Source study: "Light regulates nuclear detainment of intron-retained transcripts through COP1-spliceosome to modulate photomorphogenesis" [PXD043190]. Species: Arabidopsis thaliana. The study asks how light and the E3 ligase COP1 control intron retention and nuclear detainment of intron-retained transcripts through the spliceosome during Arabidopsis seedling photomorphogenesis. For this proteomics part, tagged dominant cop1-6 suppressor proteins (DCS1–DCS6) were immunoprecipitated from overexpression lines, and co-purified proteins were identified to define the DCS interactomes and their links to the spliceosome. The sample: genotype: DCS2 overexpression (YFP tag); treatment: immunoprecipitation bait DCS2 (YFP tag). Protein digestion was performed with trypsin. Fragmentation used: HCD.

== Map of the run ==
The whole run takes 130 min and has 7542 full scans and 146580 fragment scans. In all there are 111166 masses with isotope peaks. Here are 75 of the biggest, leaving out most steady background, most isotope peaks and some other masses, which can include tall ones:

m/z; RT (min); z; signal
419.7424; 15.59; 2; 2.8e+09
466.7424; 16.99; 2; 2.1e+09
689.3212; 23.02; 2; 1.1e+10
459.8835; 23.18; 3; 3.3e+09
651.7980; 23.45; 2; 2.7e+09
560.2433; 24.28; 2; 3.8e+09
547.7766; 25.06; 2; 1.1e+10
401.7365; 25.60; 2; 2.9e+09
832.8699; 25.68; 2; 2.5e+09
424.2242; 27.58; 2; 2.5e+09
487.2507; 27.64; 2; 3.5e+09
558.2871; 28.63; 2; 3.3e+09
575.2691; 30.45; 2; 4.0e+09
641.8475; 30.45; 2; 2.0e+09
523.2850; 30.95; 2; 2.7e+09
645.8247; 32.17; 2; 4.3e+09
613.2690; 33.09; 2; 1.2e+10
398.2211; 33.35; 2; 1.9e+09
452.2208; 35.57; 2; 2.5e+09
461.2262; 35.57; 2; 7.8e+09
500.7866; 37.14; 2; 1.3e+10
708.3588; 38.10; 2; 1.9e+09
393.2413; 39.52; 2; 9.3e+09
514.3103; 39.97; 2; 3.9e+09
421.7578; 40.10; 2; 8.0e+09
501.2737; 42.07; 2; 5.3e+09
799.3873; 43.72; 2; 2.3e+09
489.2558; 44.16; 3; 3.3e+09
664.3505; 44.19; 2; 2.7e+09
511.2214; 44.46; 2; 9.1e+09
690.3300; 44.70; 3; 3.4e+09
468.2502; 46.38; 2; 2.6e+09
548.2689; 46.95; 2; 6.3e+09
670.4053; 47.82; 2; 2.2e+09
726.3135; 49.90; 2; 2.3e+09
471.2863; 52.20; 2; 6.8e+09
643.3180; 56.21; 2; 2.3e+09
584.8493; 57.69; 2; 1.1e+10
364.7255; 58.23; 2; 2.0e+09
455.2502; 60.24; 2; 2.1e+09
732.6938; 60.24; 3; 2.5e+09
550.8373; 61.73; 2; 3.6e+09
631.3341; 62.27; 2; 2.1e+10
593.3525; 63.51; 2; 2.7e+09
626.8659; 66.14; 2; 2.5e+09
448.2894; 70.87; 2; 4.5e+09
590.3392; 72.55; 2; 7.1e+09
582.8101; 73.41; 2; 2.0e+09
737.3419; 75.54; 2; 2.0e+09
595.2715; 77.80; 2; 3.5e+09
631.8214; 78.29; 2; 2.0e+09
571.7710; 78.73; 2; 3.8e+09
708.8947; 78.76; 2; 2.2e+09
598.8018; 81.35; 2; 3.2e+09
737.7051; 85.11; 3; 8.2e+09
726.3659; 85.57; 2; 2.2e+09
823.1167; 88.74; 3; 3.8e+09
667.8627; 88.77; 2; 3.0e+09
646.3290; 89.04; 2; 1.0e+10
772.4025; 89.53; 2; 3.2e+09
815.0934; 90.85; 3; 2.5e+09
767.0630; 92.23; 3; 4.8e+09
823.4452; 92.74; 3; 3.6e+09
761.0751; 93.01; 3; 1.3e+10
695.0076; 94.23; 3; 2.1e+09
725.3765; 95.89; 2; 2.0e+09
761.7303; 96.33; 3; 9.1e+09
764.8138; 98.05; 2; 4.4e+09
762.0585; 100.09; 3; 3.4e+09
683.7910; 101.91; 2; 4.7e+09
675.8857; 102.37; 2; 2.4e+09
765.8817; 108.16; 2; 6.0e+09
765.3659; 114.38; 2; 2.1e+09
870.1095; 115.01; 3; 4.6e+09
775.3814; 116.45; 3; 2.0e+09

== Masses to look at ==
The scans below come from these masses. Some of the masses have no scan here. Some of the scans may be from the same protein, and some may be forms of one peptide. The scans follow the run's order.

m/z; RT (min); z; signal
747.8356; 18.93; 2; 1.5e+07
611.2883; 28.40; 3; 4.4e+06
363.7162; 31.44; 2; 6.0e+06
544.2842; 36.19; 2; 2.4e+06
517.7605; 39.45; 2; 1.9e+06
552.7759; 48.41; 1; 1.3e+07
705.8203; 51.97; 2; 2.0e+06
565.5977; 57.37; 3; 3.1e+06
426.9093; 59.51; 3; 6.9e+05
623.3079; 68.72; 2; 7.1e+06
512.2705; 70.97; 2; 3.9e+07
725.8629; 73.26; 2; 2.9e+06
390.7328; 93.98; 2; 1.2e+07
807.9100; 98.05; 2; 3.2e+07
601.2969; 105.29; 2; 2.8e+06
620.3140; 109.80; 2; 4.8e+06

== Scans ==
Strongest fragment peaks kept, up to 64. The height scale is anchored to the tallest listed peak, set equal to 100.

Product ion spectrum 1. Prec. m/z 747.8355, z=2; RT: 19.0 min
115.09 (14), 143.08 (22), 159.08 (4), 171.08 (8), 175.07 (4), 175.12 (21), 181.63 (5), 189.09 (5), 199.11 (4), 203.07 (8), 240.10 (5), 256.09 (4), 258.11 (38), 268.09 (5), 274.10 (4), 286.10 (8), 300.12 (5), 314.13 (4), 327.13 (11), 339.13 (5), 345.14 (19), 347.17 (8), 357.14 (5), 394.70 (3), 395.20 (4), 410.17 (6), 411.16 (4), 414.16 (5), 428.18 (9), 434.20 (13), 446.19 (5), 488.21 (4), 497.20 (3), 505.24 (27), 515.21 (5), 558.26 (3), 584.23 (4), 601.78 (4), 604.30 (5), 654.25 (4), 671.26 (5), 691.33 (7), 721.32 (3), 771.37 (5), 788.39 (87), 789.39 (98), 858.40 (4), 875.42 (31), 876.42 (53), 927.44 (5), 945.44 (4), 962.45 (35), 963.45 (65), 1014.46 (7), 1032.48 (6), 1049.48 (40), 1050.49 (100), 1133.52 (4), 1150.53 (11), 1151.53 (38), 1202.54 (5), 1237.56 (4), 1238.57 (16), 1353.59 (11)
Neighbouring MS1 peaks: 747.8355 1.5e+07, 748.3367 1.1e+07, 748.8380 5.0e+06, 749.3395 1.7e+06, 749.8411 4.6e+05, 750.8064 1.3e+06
Best match: AADSTSSSPSVASGDR
Confidence in the match: very high
Other contenders: none
Assignments: {"788.39": "y8", "1049.48": "y11", "258.11": "b3", "962.45": "y10", "875.42": "y9", "505.24": "y5", "143.08": "b2", "175.12": "y1", "345.14": "b4", "115.09": "a2", "434.20": "y4", "327.13": "b4-H2O", "1150.53": "y12", "428.18": "b5-H2O", "347.17": "y3", "171.08": "internal ST-H2O", "203.07": "internal DS", "691.33": "y7", "604.30": "y6", "189.09": "internal ST", "240.10": "b3-H2O", "446.19": "b5", "515.21": "b6-H2O", "256.09": "internal ADS-H2O", "159.08": "internal AS", "175.07": "internal SS", "1237.56": "y13", "858.40": "y9-NH3", "488.21": "y5-NH3", "274.10": "internal ADS", "394.70": "y8++"}

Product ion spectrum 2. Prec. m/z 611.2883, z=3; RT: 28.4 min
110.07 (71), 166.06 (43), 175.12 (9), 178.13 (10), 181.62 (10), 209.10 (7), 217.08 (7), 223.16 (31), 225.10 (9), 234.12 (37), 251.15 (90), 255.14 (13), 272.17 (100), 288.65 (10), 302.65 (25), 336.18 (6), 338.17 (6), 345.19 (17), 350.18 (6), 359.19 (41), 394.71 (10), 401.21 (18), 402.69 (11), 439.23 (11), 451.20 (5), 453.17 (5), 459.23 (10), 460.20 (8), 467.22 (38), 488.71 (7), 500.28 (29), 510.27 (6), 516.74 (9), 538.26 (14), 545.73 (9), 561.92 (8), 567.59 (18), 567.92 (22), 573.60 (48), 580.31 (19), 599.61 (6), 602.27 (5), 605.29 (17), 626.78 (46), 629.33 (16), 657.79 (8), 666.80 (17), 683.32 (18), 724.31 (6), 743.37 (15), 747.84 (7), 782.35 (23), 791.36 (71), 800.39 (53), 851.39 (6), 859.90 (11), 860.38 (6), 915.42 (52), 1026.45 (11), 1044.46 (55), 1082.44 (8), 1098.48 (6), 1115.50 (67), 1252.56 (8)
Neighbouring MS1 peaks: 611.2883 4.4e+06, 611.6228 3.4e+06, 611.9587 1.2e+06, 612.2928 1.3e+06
Best match: LHSELHAEDGNEVEPR
Confidence in the match: very high
Other contenders: none
Assignments: {"272.17": "y2", "251.15": "b2", "791.36": "y14++", "110.07": "Imm-H", "1115.50": "y10", "1044.46": "y9", "800.39": "y7", "915.42": "y8", "573.60": "y15+++", "626.78": "y11++", "359.19": "b6++", "467.22": "b4", "223.16": "a2", "500.28": "y4", "580.31": "b5", "683.32": "y12++", "401.21": "y3", "666.80": "b12++", "605.29": "p-H2O+++", "629.33": "y5", "743.37": "y6", "255.14": "y2-NH3", "439.23": "a4", "1026.45": "y9-H2O", "859.90": "y15++", "459.23": "b8++", "394.71": "b7++", "516.74": "b9++", "175.12": "y1", "225.10": "internal HS", "657.79": "b12-H2O++", "1252.56": "y11", "209.10": "internal HA", "747.84": "y13++", "217.08": "internal SE", "350.18": "b6-H2O++", "602.27": "b11++", "453.17": "internal HAED"}

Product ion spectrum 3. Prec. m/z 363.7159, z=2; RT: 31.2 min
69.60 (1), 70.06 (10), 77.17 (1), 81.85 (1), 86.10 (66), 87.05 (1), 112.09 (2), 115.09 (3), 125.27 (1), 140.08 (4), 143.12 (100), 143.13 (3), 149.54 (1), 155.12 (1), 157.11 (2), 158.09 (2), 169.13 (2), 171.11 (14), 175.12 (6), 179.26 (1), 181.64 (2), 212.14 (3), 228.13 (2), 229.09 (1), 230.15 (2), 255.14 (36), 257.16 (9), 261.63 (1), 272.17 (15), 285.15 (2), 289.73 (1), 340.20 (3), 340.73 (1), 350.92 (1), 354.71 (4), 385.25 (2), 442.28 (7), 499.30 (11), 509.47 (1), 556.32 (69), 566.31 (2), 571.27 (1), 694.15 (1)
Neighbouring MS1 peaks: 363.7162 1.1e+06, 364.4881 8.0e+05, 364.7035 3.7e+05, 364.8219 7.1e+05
Best match: GLGGGIPR
Confidence in the match: very high
Other contenders: none
Assignments: {"143.12": "a2", "556.32": "y6", "86.10": "Imm-L/I", "255.14": "y2-NH3", "272.17": "y2", "171.11": "b2", "499.30": "y5", "70.06": "Imm-P", "257.16": "a4", "442.28": "y4", "175.12": "y1", "354.71": "p-H2O++", "285.15": "b4", "158.09": "y1-NH3", "112.09": "Imm-R-NH3", "385.25": "y3", "157.11": "y1-H2O", "228.13": "b3"}

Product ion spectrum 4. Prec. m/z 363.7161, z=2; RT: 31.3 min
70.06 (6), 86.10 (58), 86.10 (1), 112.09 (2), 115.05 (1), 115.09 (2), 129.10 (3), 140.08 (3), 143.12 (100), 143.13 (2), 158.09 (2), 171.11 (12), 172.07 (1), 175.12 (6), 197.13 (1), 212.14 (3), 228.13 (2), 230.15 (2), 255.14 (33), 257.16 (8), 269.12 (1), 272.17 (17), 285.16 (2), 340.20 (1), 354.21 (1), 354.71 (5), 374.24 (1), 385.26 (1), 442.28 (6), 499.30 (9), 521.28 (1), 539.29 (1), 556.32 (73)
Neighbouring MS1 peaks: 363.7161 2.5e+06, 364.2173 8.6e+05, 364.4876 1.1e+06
The same precursor as scan 3 and at about the same time. The peaks in common include that scan's b3, b4, y1, y2, y3, y4, y5 and y6.
Best match: GLGGGIPR
Confidence in the match: very high
Other contenders: none
Assignments: {"143.12": "a2", "556.32": "y6", "86.10": "Imm-L/I", "255.14": "y2-NH3", "272.17": "y2", "171.11": "b2", "499.30": "y5", "257.16": "a4", "442.28": "y4", "70.06": "Imm-P", "175.12": "y1", "354.71": "p-H2O++", "158.09": "y1-NH3", "112.09": "Imm-R-NH3", "285.16": "b4", "228.13": "b3", "539.29": "y6-NH3", "385.26": "y3", "172.07": "internal GGG", "115.05": "internal GG"}

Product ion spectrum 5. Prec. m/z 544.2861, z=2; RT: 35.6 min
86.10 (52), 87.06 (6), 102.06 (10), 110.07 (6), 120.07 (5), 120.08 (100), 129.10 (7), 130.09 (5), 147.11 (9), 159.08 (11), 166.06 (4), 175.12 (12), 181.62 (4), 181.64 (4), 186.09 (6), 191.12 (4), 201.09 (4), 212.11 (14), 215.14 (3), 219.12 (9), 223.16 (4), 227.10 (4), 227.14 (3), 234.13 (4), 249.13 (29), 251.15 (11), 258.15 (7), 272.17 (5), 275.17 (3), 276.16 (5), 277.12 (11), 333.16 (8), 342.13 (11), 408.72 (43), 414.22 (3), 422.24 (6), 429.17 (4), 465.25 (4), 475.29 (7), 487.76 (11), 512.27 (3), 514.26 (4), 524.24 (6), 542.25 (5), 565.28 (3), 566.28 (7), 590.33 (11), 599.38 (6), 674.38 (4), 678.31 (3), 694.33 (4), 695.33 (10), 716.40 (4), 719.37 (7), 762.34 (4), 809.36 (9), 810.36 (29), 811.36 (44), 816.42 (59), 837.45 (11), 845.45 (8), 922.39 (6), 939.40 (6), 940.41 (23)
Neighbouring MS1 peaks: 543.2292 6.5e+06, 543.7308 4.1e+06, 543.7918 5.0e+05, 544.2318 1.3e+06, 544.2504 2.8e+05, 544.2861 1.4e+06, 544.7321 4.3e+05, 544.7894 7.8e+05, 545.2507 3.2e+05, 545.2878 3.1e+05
Best match: TGLPEDSIQK
Confidence in the match: high
Other contenders: none
Assignments: {"816.42": "y7", "86.10": "Imm-L/I", "408.72": "y7++", "159.08": "b2", "590.33": "y5", "342.13": "internal PED", "102.06": "Imm-E", "147.11": "y1", "475.29": "y4", "258.15": "y2-NH3", "719.37": "y6", "129.10": "y1-H2O", "272.17": "b3", "130.09": "y1-NH3", "542.25": "internal PEDSI", "429.17": "internal PEDS", "465.25": "y8++", "275.17": "y2"}

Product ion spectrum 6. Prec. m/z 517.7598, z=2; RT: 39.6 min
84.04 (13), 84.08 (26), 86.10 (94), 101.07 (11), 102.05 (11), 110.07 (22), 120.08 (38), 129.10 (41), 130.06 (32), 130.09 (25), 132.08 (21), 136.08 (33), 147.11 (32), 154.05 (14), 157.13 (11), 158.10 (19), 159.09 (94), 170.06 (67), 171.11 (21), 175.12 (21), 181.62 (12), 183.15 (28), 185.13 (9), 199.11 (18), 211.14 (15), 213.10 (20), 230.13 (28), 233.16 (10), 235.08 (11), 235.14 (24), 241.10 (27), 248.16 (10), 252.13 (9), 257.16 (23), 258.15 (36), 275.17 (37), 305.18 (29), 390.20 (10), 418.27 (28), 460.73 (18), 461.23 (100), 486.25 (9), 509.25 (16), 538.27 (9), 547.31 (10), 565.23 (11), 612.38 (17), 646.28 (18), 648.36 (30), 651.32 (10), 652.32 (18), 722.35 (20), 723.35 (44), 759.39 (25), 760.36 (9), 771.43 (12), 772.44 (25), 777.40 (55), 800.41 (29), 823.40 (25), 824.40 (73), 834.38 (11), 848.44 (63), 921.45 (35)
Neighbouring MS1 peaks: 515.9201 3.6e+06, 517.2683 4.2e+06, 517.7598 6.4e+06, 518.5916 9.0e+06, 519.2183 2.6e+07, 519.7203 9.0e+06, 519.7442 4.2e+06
Best match: WAETELGTK
Confidence in the match: very high
Other contenders: none
Assignments: {"86.10": "Imm-L/I", "159.09": "Imm-W", "848.44": "y8", "777.40": "y7", "129.10": "y1-H2O", "147.11": "y1", "648.36": "y6", "305.18": "y3", "418.27": "y4", "230.13": "a2", "84.08": "Imm-K-NH3", "759.39": "y7-H2O", "130.09": "y1-NH3", "509.25": "p-NH3++", "84.04": "Imm-E-H2O", "102.05": "Imm-E", "547.31": "y5", "248.16": "y2"}

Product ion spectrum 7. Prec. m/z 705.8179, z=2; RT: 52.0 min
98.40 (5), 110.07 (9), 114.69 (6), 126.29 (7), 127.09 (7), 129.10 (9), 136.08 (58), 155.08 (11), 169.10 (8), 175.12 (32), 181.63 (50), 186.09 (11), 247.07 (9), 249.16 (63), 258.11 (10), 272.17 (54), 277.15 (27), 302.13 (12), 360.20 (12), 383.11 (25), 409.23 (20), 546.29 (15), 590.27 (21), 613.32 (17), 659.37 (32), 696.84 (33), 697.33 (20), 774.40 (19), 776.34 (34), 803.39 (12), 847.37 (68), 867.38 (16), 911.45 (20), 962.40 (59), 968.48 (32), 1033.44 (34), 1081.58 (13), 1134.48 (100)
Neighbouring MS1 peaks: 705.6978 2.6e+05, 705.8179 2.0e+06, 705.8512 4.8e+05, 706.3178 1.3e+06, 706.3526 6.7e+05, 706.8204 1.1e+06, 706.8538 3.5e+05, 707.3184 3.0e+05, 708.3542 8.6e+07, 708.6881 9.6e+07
Best match: LYTADAGENWDR
Confidence in the match: very high
Other contenders: none
Assignments: {"1134.48": "y10", "847.37": "y7", "249.16": "a2", "962.40": "y8", "136.08": "Imm-Y", "1033.44": "y9", "776.34": "y6", "175.12": "y1", "277.15": "b2", "590.27": "y4", "360.20": "b3-H2O"}

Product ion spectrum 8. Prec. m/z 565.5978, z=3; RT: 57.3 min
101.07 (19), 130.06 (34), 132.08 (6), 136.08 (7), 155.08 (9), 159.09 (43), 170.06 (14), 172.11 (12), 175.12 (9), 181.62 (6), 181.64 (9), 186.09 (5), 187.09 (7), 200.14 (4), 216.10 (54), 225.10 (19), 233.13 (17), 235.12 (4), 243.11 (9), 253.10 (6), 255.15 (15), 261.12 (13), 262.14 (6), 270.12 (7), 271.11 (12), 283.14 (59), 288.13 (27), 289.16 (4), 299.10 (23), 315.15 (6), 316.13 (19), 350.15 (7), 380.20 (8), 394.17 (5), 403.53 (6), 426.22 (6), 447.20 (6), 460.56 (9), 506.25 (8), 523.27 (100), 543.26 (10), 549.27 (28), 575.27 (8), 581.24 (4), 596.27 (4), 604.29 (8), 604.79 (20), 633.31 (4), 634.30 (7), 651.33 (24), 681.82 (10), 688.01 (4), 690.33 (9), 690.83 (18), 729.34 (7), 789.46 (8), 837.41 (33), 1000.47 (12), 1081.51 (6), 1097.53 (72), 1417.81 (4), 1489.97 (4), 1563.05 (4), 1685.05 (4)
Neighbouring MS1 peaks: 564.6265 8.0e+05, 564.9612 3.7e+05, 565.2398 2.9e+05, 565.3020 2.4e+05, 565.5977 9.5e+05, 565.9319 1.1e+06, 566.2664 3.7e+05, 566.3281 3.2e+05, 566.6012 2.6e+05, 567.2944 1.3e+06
Best match: WEPGQPYWQPHNR
Confidence in the match: very high
Other contenders: none
Assignments: {"523.27": "y4", "1097.53": "y8", "283.14": "internal PGQ", "159.09": "Imm-W", "837.41": "y6", "549.27": "y8++", "288.13": "a2", "651.33": "y5", "604.79": "y9-NH3++", "316.13": "b2", "101.07": "Imm-Q", "233.13": "internal PY-CO", "261.12": "internal PY", "1000.47": "y7", "681.82": "y11-NH3++", "543.26": "internal PGQPY", "155.08": "internal PG", "690.33": "y11++", "175.12": "y1", "460.56": "y11+++", "380.20": "internal PGQP", "575.27": "internal QPYW", "506.25": "y4-NH3", "136.08": "Imm-Y", "729.34": "internal PGQPYW", "634.30": "y5-NH3", "350.15": "internal YW", "447.20": "internal PYW", "315.15": "internal WQ", "426.22": "y3", "262.14": "y4++", "186.09": "internal GQ", "581.24": "b5-NH3", "289.16": "y2", "235.12": "internal PH"}

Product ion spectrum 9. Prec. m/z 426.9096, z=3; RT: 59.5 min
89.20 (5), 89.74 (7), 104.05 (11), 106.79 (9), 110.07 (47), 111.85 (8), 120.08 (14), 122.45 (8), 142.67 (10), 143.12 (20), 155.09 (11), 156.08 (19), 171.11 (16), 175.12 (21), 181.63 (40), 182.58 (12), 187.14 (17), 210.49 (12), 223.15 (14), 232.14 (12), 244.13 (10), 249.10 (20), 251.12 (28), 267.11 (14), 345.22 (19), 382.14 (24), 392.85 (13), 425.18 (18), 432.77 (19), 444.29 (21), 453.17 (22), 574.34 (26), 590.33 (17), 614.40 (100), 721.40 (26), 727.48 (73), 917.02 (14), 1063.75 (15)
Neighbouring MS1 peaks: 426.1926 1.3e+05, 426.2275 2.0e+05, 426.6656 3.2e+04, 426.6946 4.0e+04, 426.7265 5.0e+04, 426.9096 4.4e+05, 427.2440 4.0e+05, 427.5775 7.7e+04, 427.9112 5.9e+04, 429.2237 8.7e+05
Best match: VADEHIGLVLGR
Confidence in the match: very high
Other contenders: none
Assignments: {"614.40": "y6", "727.48": "y7", "110.07": "Imm-H", "382.14": "internal DEH", "453.17": "internal ADEH", "444.29": "y4", "175.12": "y1", "143.12": "a2", "249.10": "internal EH-H2O", "432.77": "y8++", "345.22": "y3", "590.33": "y11++", "171.11": "b2", "267.11": "internal EH", "232.14": "y2"}

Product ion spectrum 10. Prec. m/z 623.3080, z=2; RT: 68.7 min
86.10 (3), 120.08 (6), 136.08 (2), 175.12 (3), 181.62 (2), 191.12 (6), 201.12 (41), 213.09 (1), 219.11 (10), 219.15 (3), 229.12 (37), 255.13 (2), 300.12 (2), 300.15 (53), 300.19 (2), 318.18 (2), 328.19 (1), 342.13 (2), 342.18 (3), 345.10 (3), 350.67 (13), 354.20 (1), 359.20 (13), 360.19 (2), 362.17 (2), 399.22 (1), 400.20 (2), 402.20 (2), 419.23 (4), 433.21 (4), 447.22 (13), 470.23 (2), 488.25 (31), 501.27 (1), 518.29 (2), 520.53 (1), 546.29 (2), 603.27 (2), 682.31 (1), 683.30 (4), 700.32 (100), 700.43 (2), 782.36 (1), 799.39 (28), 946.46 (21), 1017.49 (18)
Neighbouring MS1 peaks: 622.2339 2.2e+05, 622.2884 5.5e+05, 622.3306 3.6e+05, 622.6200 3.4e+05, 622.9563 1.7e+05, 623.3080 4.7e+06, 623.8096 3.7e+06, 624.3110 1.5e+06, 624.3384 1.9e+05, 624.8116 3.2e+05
Best match: DIAFVPDEPSR
Confidence in the match: very high
Other contenders: none
Assignments: {"700.32": "y6", "300.15": "b3", "201.12": "a2", "229.12": "b2", "488.25": "y4", "799.39": "y7", "946.46": "y8", "1017.49": "y9", "359.20": "y3", "447.22": "b4", "350.67": "y6++", "219.11": "internal AF", "120.08": "Imm-F", "191.12": "internal AF-CO", "683.30": "y6-NH3", "419.23": "a4", "342.18": "y3-NH3", "86.10": "Imm-L/I", "175.12": "y1", "470.23": "y4-H2O", "603.27": "y5", "318.18": "internal AFV", "342.13": "internal PDE", "400.20": "y7++", "518.29": "a5", "546.29": "b5", "213.09": "internal PD", "682.31": "y6-H2O", "782.36": "y7-NH3"}

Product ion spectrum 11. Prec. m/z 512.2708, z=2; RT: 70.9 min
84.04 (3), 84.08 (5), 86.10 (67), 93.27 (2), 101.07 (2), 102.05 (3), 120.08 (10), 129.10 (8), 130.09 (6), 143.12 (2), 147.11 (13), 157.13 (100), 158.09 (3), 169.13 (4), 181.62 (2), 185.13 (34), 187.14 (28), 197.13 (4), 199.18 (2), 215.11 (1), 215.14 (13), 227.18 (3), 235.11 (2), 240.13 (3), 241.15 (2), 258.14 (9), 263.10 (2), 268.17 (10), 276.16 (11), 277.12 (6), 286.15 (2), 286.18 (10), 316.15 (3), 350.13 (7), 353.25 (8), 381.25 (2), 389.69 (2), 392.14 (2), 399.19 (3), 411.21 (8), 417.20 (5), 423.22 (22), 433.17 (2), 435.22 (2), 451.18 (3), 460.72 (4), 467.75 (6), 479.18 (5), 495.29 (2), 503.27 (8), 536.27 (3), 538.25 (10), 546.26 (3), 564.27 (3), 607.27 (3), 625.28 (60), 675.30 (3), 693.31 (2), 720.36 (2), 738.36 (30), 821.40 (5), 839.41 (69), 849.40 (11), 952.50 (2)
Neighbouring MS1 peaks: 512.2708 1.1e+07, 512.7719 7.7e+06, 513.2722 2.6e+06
Best match: ALTLSDFEK
Confidence in the match: very high
Other contenders: none
Assignments: {"157.13": "a2", "839.41": "y7", "86.10": "Imm-L/I", "625.28": "y5", "185.13": "b2", "738.36": "y6", "187.14": "internal LT-CO", "423.22": "y3", "215.14": "internal LT", "147.11": "y1", "276.16": "y2", "120.08": "Imm-F", "268.17": "b3-H2O", "538.25": "y4", "286.18": "b3", "258.14": "y2-H2O", "503.27": "p-H2O++", "129.10": "y1-H2O", "411.21": "y7-H2O++", "350.13": "internal SDF", "277.12": "internal FE", "467.75": "y8-H2O++", "130.09": "y1-NH3", "821.40": "y7-H2O", "84.08": "Imm-K-NH3", "479.18": "internal SDFE", "417.20": "internal TLSD", "197.13": "internal LT-H2O", "316.15": "internal LSD", "84.04": "Imm-E-H2O", "607.27": "y5-H2O", "102.05": "Imm-E", "381.25": "b4-H2O", "263.10": "internal DF", "392.14": "internal DFE", "720.36": "y6-H2O", "235.11": "internal DF-CO", "952.50": "y8"}

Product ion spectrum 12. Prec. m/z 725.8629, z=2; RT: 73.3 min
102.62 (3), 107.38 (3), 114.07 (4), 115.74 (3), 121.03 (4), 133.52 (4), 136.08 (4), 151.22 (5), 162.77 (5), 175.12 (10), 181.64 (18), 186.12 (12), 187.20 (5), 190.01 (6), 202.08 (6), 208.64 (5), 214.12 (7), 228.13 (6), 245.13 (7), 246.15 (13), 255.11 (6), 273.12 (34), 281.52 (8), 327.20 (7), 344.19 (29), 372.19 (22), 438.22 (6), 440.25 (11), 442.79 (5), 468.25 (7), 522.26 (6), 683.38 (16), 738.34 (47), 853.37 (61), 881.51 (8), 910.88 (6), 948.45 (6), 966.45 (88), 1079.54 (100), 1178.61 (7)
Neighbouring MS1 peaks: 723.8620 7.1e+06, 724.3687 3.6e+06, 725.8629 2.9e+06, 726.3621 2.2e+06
Best match: ASNVLLDSEFEAR
Confidence in the match: very high
Other contenders: none
Assignments: {"1079.54": "y9", "966.45": "y8", "853.37": "y7", "738.34": "y6", "273.12": "b3", "344.19": "a4", "372.19": "b4", "246.15": "y2", "186.12": "internal NV-CO", "175.12": "y1", "1178.61": "y10", "327.20": "internal NVL", "245.13": "a3", "214.12": "internal NV", "202.08": "internal SN", "948.45": "y8-H2O", "255.11": "b3-H2O", "522.26": "y4"}

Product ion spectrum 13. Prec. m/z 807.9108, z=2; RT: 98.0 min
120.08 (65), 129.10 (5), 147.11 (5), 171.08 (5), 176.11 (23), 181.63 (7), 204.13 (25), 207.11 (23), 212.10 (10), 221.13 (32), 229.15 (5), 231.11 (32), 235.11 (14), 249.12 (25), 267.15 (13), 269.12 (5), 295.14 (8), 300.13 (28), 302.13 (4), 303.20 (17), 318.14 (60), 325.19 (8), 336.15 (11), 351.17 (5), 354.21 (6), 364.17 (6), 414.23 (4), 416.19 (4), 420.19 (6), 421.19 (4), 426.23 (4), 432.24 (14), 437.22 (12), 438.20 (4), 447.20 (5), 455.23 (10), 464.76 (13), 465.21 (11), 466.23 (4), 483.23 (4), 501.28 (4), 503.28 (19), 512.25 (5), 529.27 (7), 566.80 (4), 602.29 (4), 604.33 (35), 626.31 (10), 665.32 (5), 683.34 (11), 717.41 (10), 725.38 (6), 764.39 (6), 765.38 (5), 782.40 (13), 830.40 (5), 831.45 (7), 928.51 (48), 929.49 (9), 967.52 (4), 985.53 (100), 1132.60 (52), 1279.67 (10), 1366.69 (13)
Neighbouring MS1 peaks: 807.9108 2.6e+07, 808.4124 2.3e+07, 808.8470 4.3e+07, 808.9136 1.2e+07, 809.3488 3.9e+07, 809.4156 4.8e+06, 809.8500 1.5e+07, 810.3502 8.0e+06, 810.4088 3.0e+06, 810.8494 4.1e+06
Best match: FTSFFGPNITAEVGK
Confidence in the match: very high
Other contenders: none
Assignments: {"985.53": "y10", "120.08": "Imm-F", "318.14": "b3-H2O", "1132.60": "y11", "928.51": "y9", "604.33": "y6", "221.13": "a2", "231.11": "b2-H2O", "204.13": "y2", "249.12": "b2", "207.11": "internal SF-CO", "503.28": "y5", "303.20": "y3", "432.24": "y4", "235.11": "internal SF", "1366.69": "y13", "464.76": "y9++", "267.15": "internal FF-CO", "336.15": "b3", "465.21": "b4-H2O", "626.31": "internal PNITAE", "1279.67": "y12", "717.41": "y7", "212.10": "internal PN", "325.19": "internal PNI", "295.14": "internal FF", "831.45": "y8", "269.12": "internal GPN", "147.11": "y1", "129.10": "y1-H2O", "566.80": "y11++", "414.23": "y4-H2O", "967.52": "y10-H2O", "302.13": "internal TAE", "416.19": "internal FGPN", "426.23": "internal PNIT"}

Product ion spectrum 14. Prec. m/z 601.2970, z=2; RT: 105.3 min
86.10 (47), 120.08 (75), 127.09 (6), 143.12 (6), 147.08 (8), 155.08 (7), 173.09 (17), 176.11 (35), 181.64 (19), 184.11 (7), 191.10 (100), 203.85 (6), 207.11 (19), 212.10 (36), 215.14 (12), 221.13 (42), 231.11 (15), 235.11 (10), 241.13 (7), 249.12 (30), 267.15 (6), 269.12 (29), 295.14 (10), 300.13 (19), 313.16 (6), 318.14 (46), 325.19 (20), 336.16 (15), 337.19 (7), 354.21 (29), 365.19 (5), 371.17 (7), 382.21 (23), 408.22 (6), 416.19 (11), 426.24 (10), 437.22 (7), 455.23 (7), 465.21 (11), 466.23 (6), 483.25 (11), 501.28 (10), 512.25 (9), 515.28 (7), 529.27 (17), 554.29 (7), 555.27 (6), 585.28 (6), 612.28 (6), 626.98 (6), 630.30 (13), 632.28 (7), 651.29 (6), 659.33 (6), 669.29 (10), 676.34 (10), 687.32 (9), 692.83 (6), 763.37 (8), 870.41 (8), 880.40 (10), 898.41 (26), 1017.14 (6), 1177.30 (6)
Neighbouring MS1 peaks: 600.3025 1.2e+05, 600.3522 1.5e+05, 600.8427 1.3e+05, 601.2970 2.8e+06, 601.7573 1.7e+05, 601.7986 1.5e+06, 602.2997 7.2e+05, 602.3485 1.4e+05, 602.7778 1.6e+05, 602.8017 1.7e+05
Relative to scan 13, the neutral mass is about 413.23 Da lighter. The peaks in common include scan 13's b2 and b3. Shifted by that mass: that scan's y6 to 191.10 (y2 here), y9 to 515.28 (y5 here).
Best match: FTSFFGPNITA
Confidence in the match: very high
Other contenders: none
Assignments: {"191.10": "y2", "120.08": "Imm-F", "86.10": "Imm-L/I", "318.14": "b3-H2O", "221.13": "a2", "212.10": "internal PN", "249.12": "b2", "269.12": "internal GPN", "898.41": "b8", "382.21": "internal GPNI", "325.19": "internal PNI", "207.11": "internal SF-CO", "173.09": "y2-H2O", "231.11": "b2-H2O", "336.16": "b3", "630.30": "b5", "215.14": "internal IT", "465.21": "b4-H2O", "235.11": "internal SF", "880.40": "b8-H2O", "669.29": "b6-H2O", "295.14": "internal FF", "426.24": "internal PNIT", "687.32": "b6", "870.41": "a8", "554.29": "y6-H2O", "155.08": "internal GP", "184.11": "internal PN-CO", "515.28": "y5", "612.28": "b5-H2O", "555.27": "y6-NH3", "127.09": "internal GP-CO"}

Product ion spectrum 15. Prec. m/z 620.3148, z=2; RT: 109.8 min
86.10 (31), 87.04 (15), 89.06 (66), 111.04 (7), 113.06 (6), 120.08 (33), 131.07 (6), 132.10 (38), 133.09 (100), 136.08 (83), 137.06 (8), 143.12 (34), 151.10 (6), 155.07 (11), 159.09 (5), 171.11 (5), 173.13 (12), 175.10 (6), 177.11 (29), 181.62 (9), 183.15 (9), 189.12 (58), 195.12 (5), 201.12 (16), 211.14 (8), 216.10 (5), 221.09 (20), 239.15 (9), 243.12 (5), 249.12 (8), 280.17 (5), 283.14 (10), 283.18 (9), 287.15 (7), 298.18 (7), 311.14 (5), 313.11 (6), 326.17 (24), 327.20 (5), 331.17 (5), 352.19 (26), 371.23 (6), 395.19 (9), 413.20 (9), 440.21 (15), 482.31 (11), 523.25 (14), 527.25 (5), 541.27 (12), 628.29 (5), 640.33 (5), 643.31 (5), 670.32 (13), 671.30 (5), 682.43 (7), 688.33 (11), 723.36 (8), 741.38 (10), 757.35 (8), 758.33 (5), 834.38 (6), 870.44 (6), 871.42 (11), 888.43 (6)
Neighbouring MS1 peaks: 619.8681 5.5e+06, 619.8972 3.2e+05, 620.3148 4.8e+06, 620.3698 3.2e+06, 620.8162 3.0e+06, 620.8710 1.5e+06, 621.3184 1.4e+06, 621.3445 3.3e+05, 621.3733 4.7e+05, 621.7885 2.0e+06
Best match: ISPLDNTFYGL
Confidence in the match: very high
Other contenders: none
Assignments: {"136.08": "Imm-Y", "189.12": "y2", "132.10": "y1", "120.08": "Imm-F", "86.10": "Imm-L/I", "352.19": "y3", "326.17": "internal PLD", "201.12": "b2", "440.21": "internal PLDN", "173.13": "a2", "688.33": "internal PLDNTF", "871.42": "b8-NH3", "741.38": "b7", "413.20": "internal SPLD", "723.36": "b7-H2O", "298.18": "b3", "870.44": "b8-H2O", "280.17": "b3-H2O", "640.33": "b6", "171.11": "y2-H2O"}

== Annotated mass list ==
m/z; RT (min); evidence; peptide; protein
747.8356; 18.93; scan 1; AADSTSSSPSVASGDR; APE1 (A0A384KYJ2)
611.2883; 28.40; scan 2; LHSELHAEDGNEVEPR; BTR1
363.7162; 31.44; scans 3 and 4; GLGGGIPR; APE1 (A0A384KYJ2)
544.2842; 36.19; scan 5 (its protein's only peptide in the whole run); TGLPEDSIQK; LARP6B (rests on one peptide)
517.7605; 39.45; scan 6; WAETELGTK; ESV1
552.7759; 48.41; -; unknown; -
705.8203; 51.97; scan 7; LYTADAGENWDR; HCF136
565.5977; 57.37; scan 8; WEPGQPYWQPHNR; HCF136
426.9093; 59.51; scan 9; VADEHIGLVLGR; BTR1
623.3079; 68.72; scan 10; DIAFVPDEPSR; HCF136
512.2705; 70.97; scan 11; ALTLSDFEK; APE1 (A0A384KYJ2)
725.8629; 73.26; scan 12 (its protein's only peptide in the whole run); ASNVLLDSEFEAR; At3g15890 (rests on one peptide)
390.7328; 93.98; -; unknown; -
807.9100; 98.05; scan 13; FTSFFGPNITAEVGK; APE1 (A0A384KYJ2)
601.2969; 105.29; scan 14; FTSFFGPNITA; APE1 (A0A384KYJ2)
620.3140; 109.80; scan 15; ISPLDNTFYGL; BTR1

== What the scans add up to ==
- Scans 1, 3, 4, 11, 13 and 14: 5 peptides of APE1 (AXX17_At5g36010, A0A384KYJ2). These scans cover residues 66-81, 199-206, 235-243 and 248-262 of its 286 residues.
- Scans 2, 9 and 15: 3 peptides of Protein BTR1 (BTR1, Q9LZ82). These scans cover residues 105-120, 156-166 and 240-251 of its 313 residues.
- Scans 7, 8 and 10: 3 peptides of Photosystem II stability/assembly factor HCF136, chloroplastic (HCF136, O82660). These scans cover residues 100-110, 167-178 and 273-285 of its 403 residues.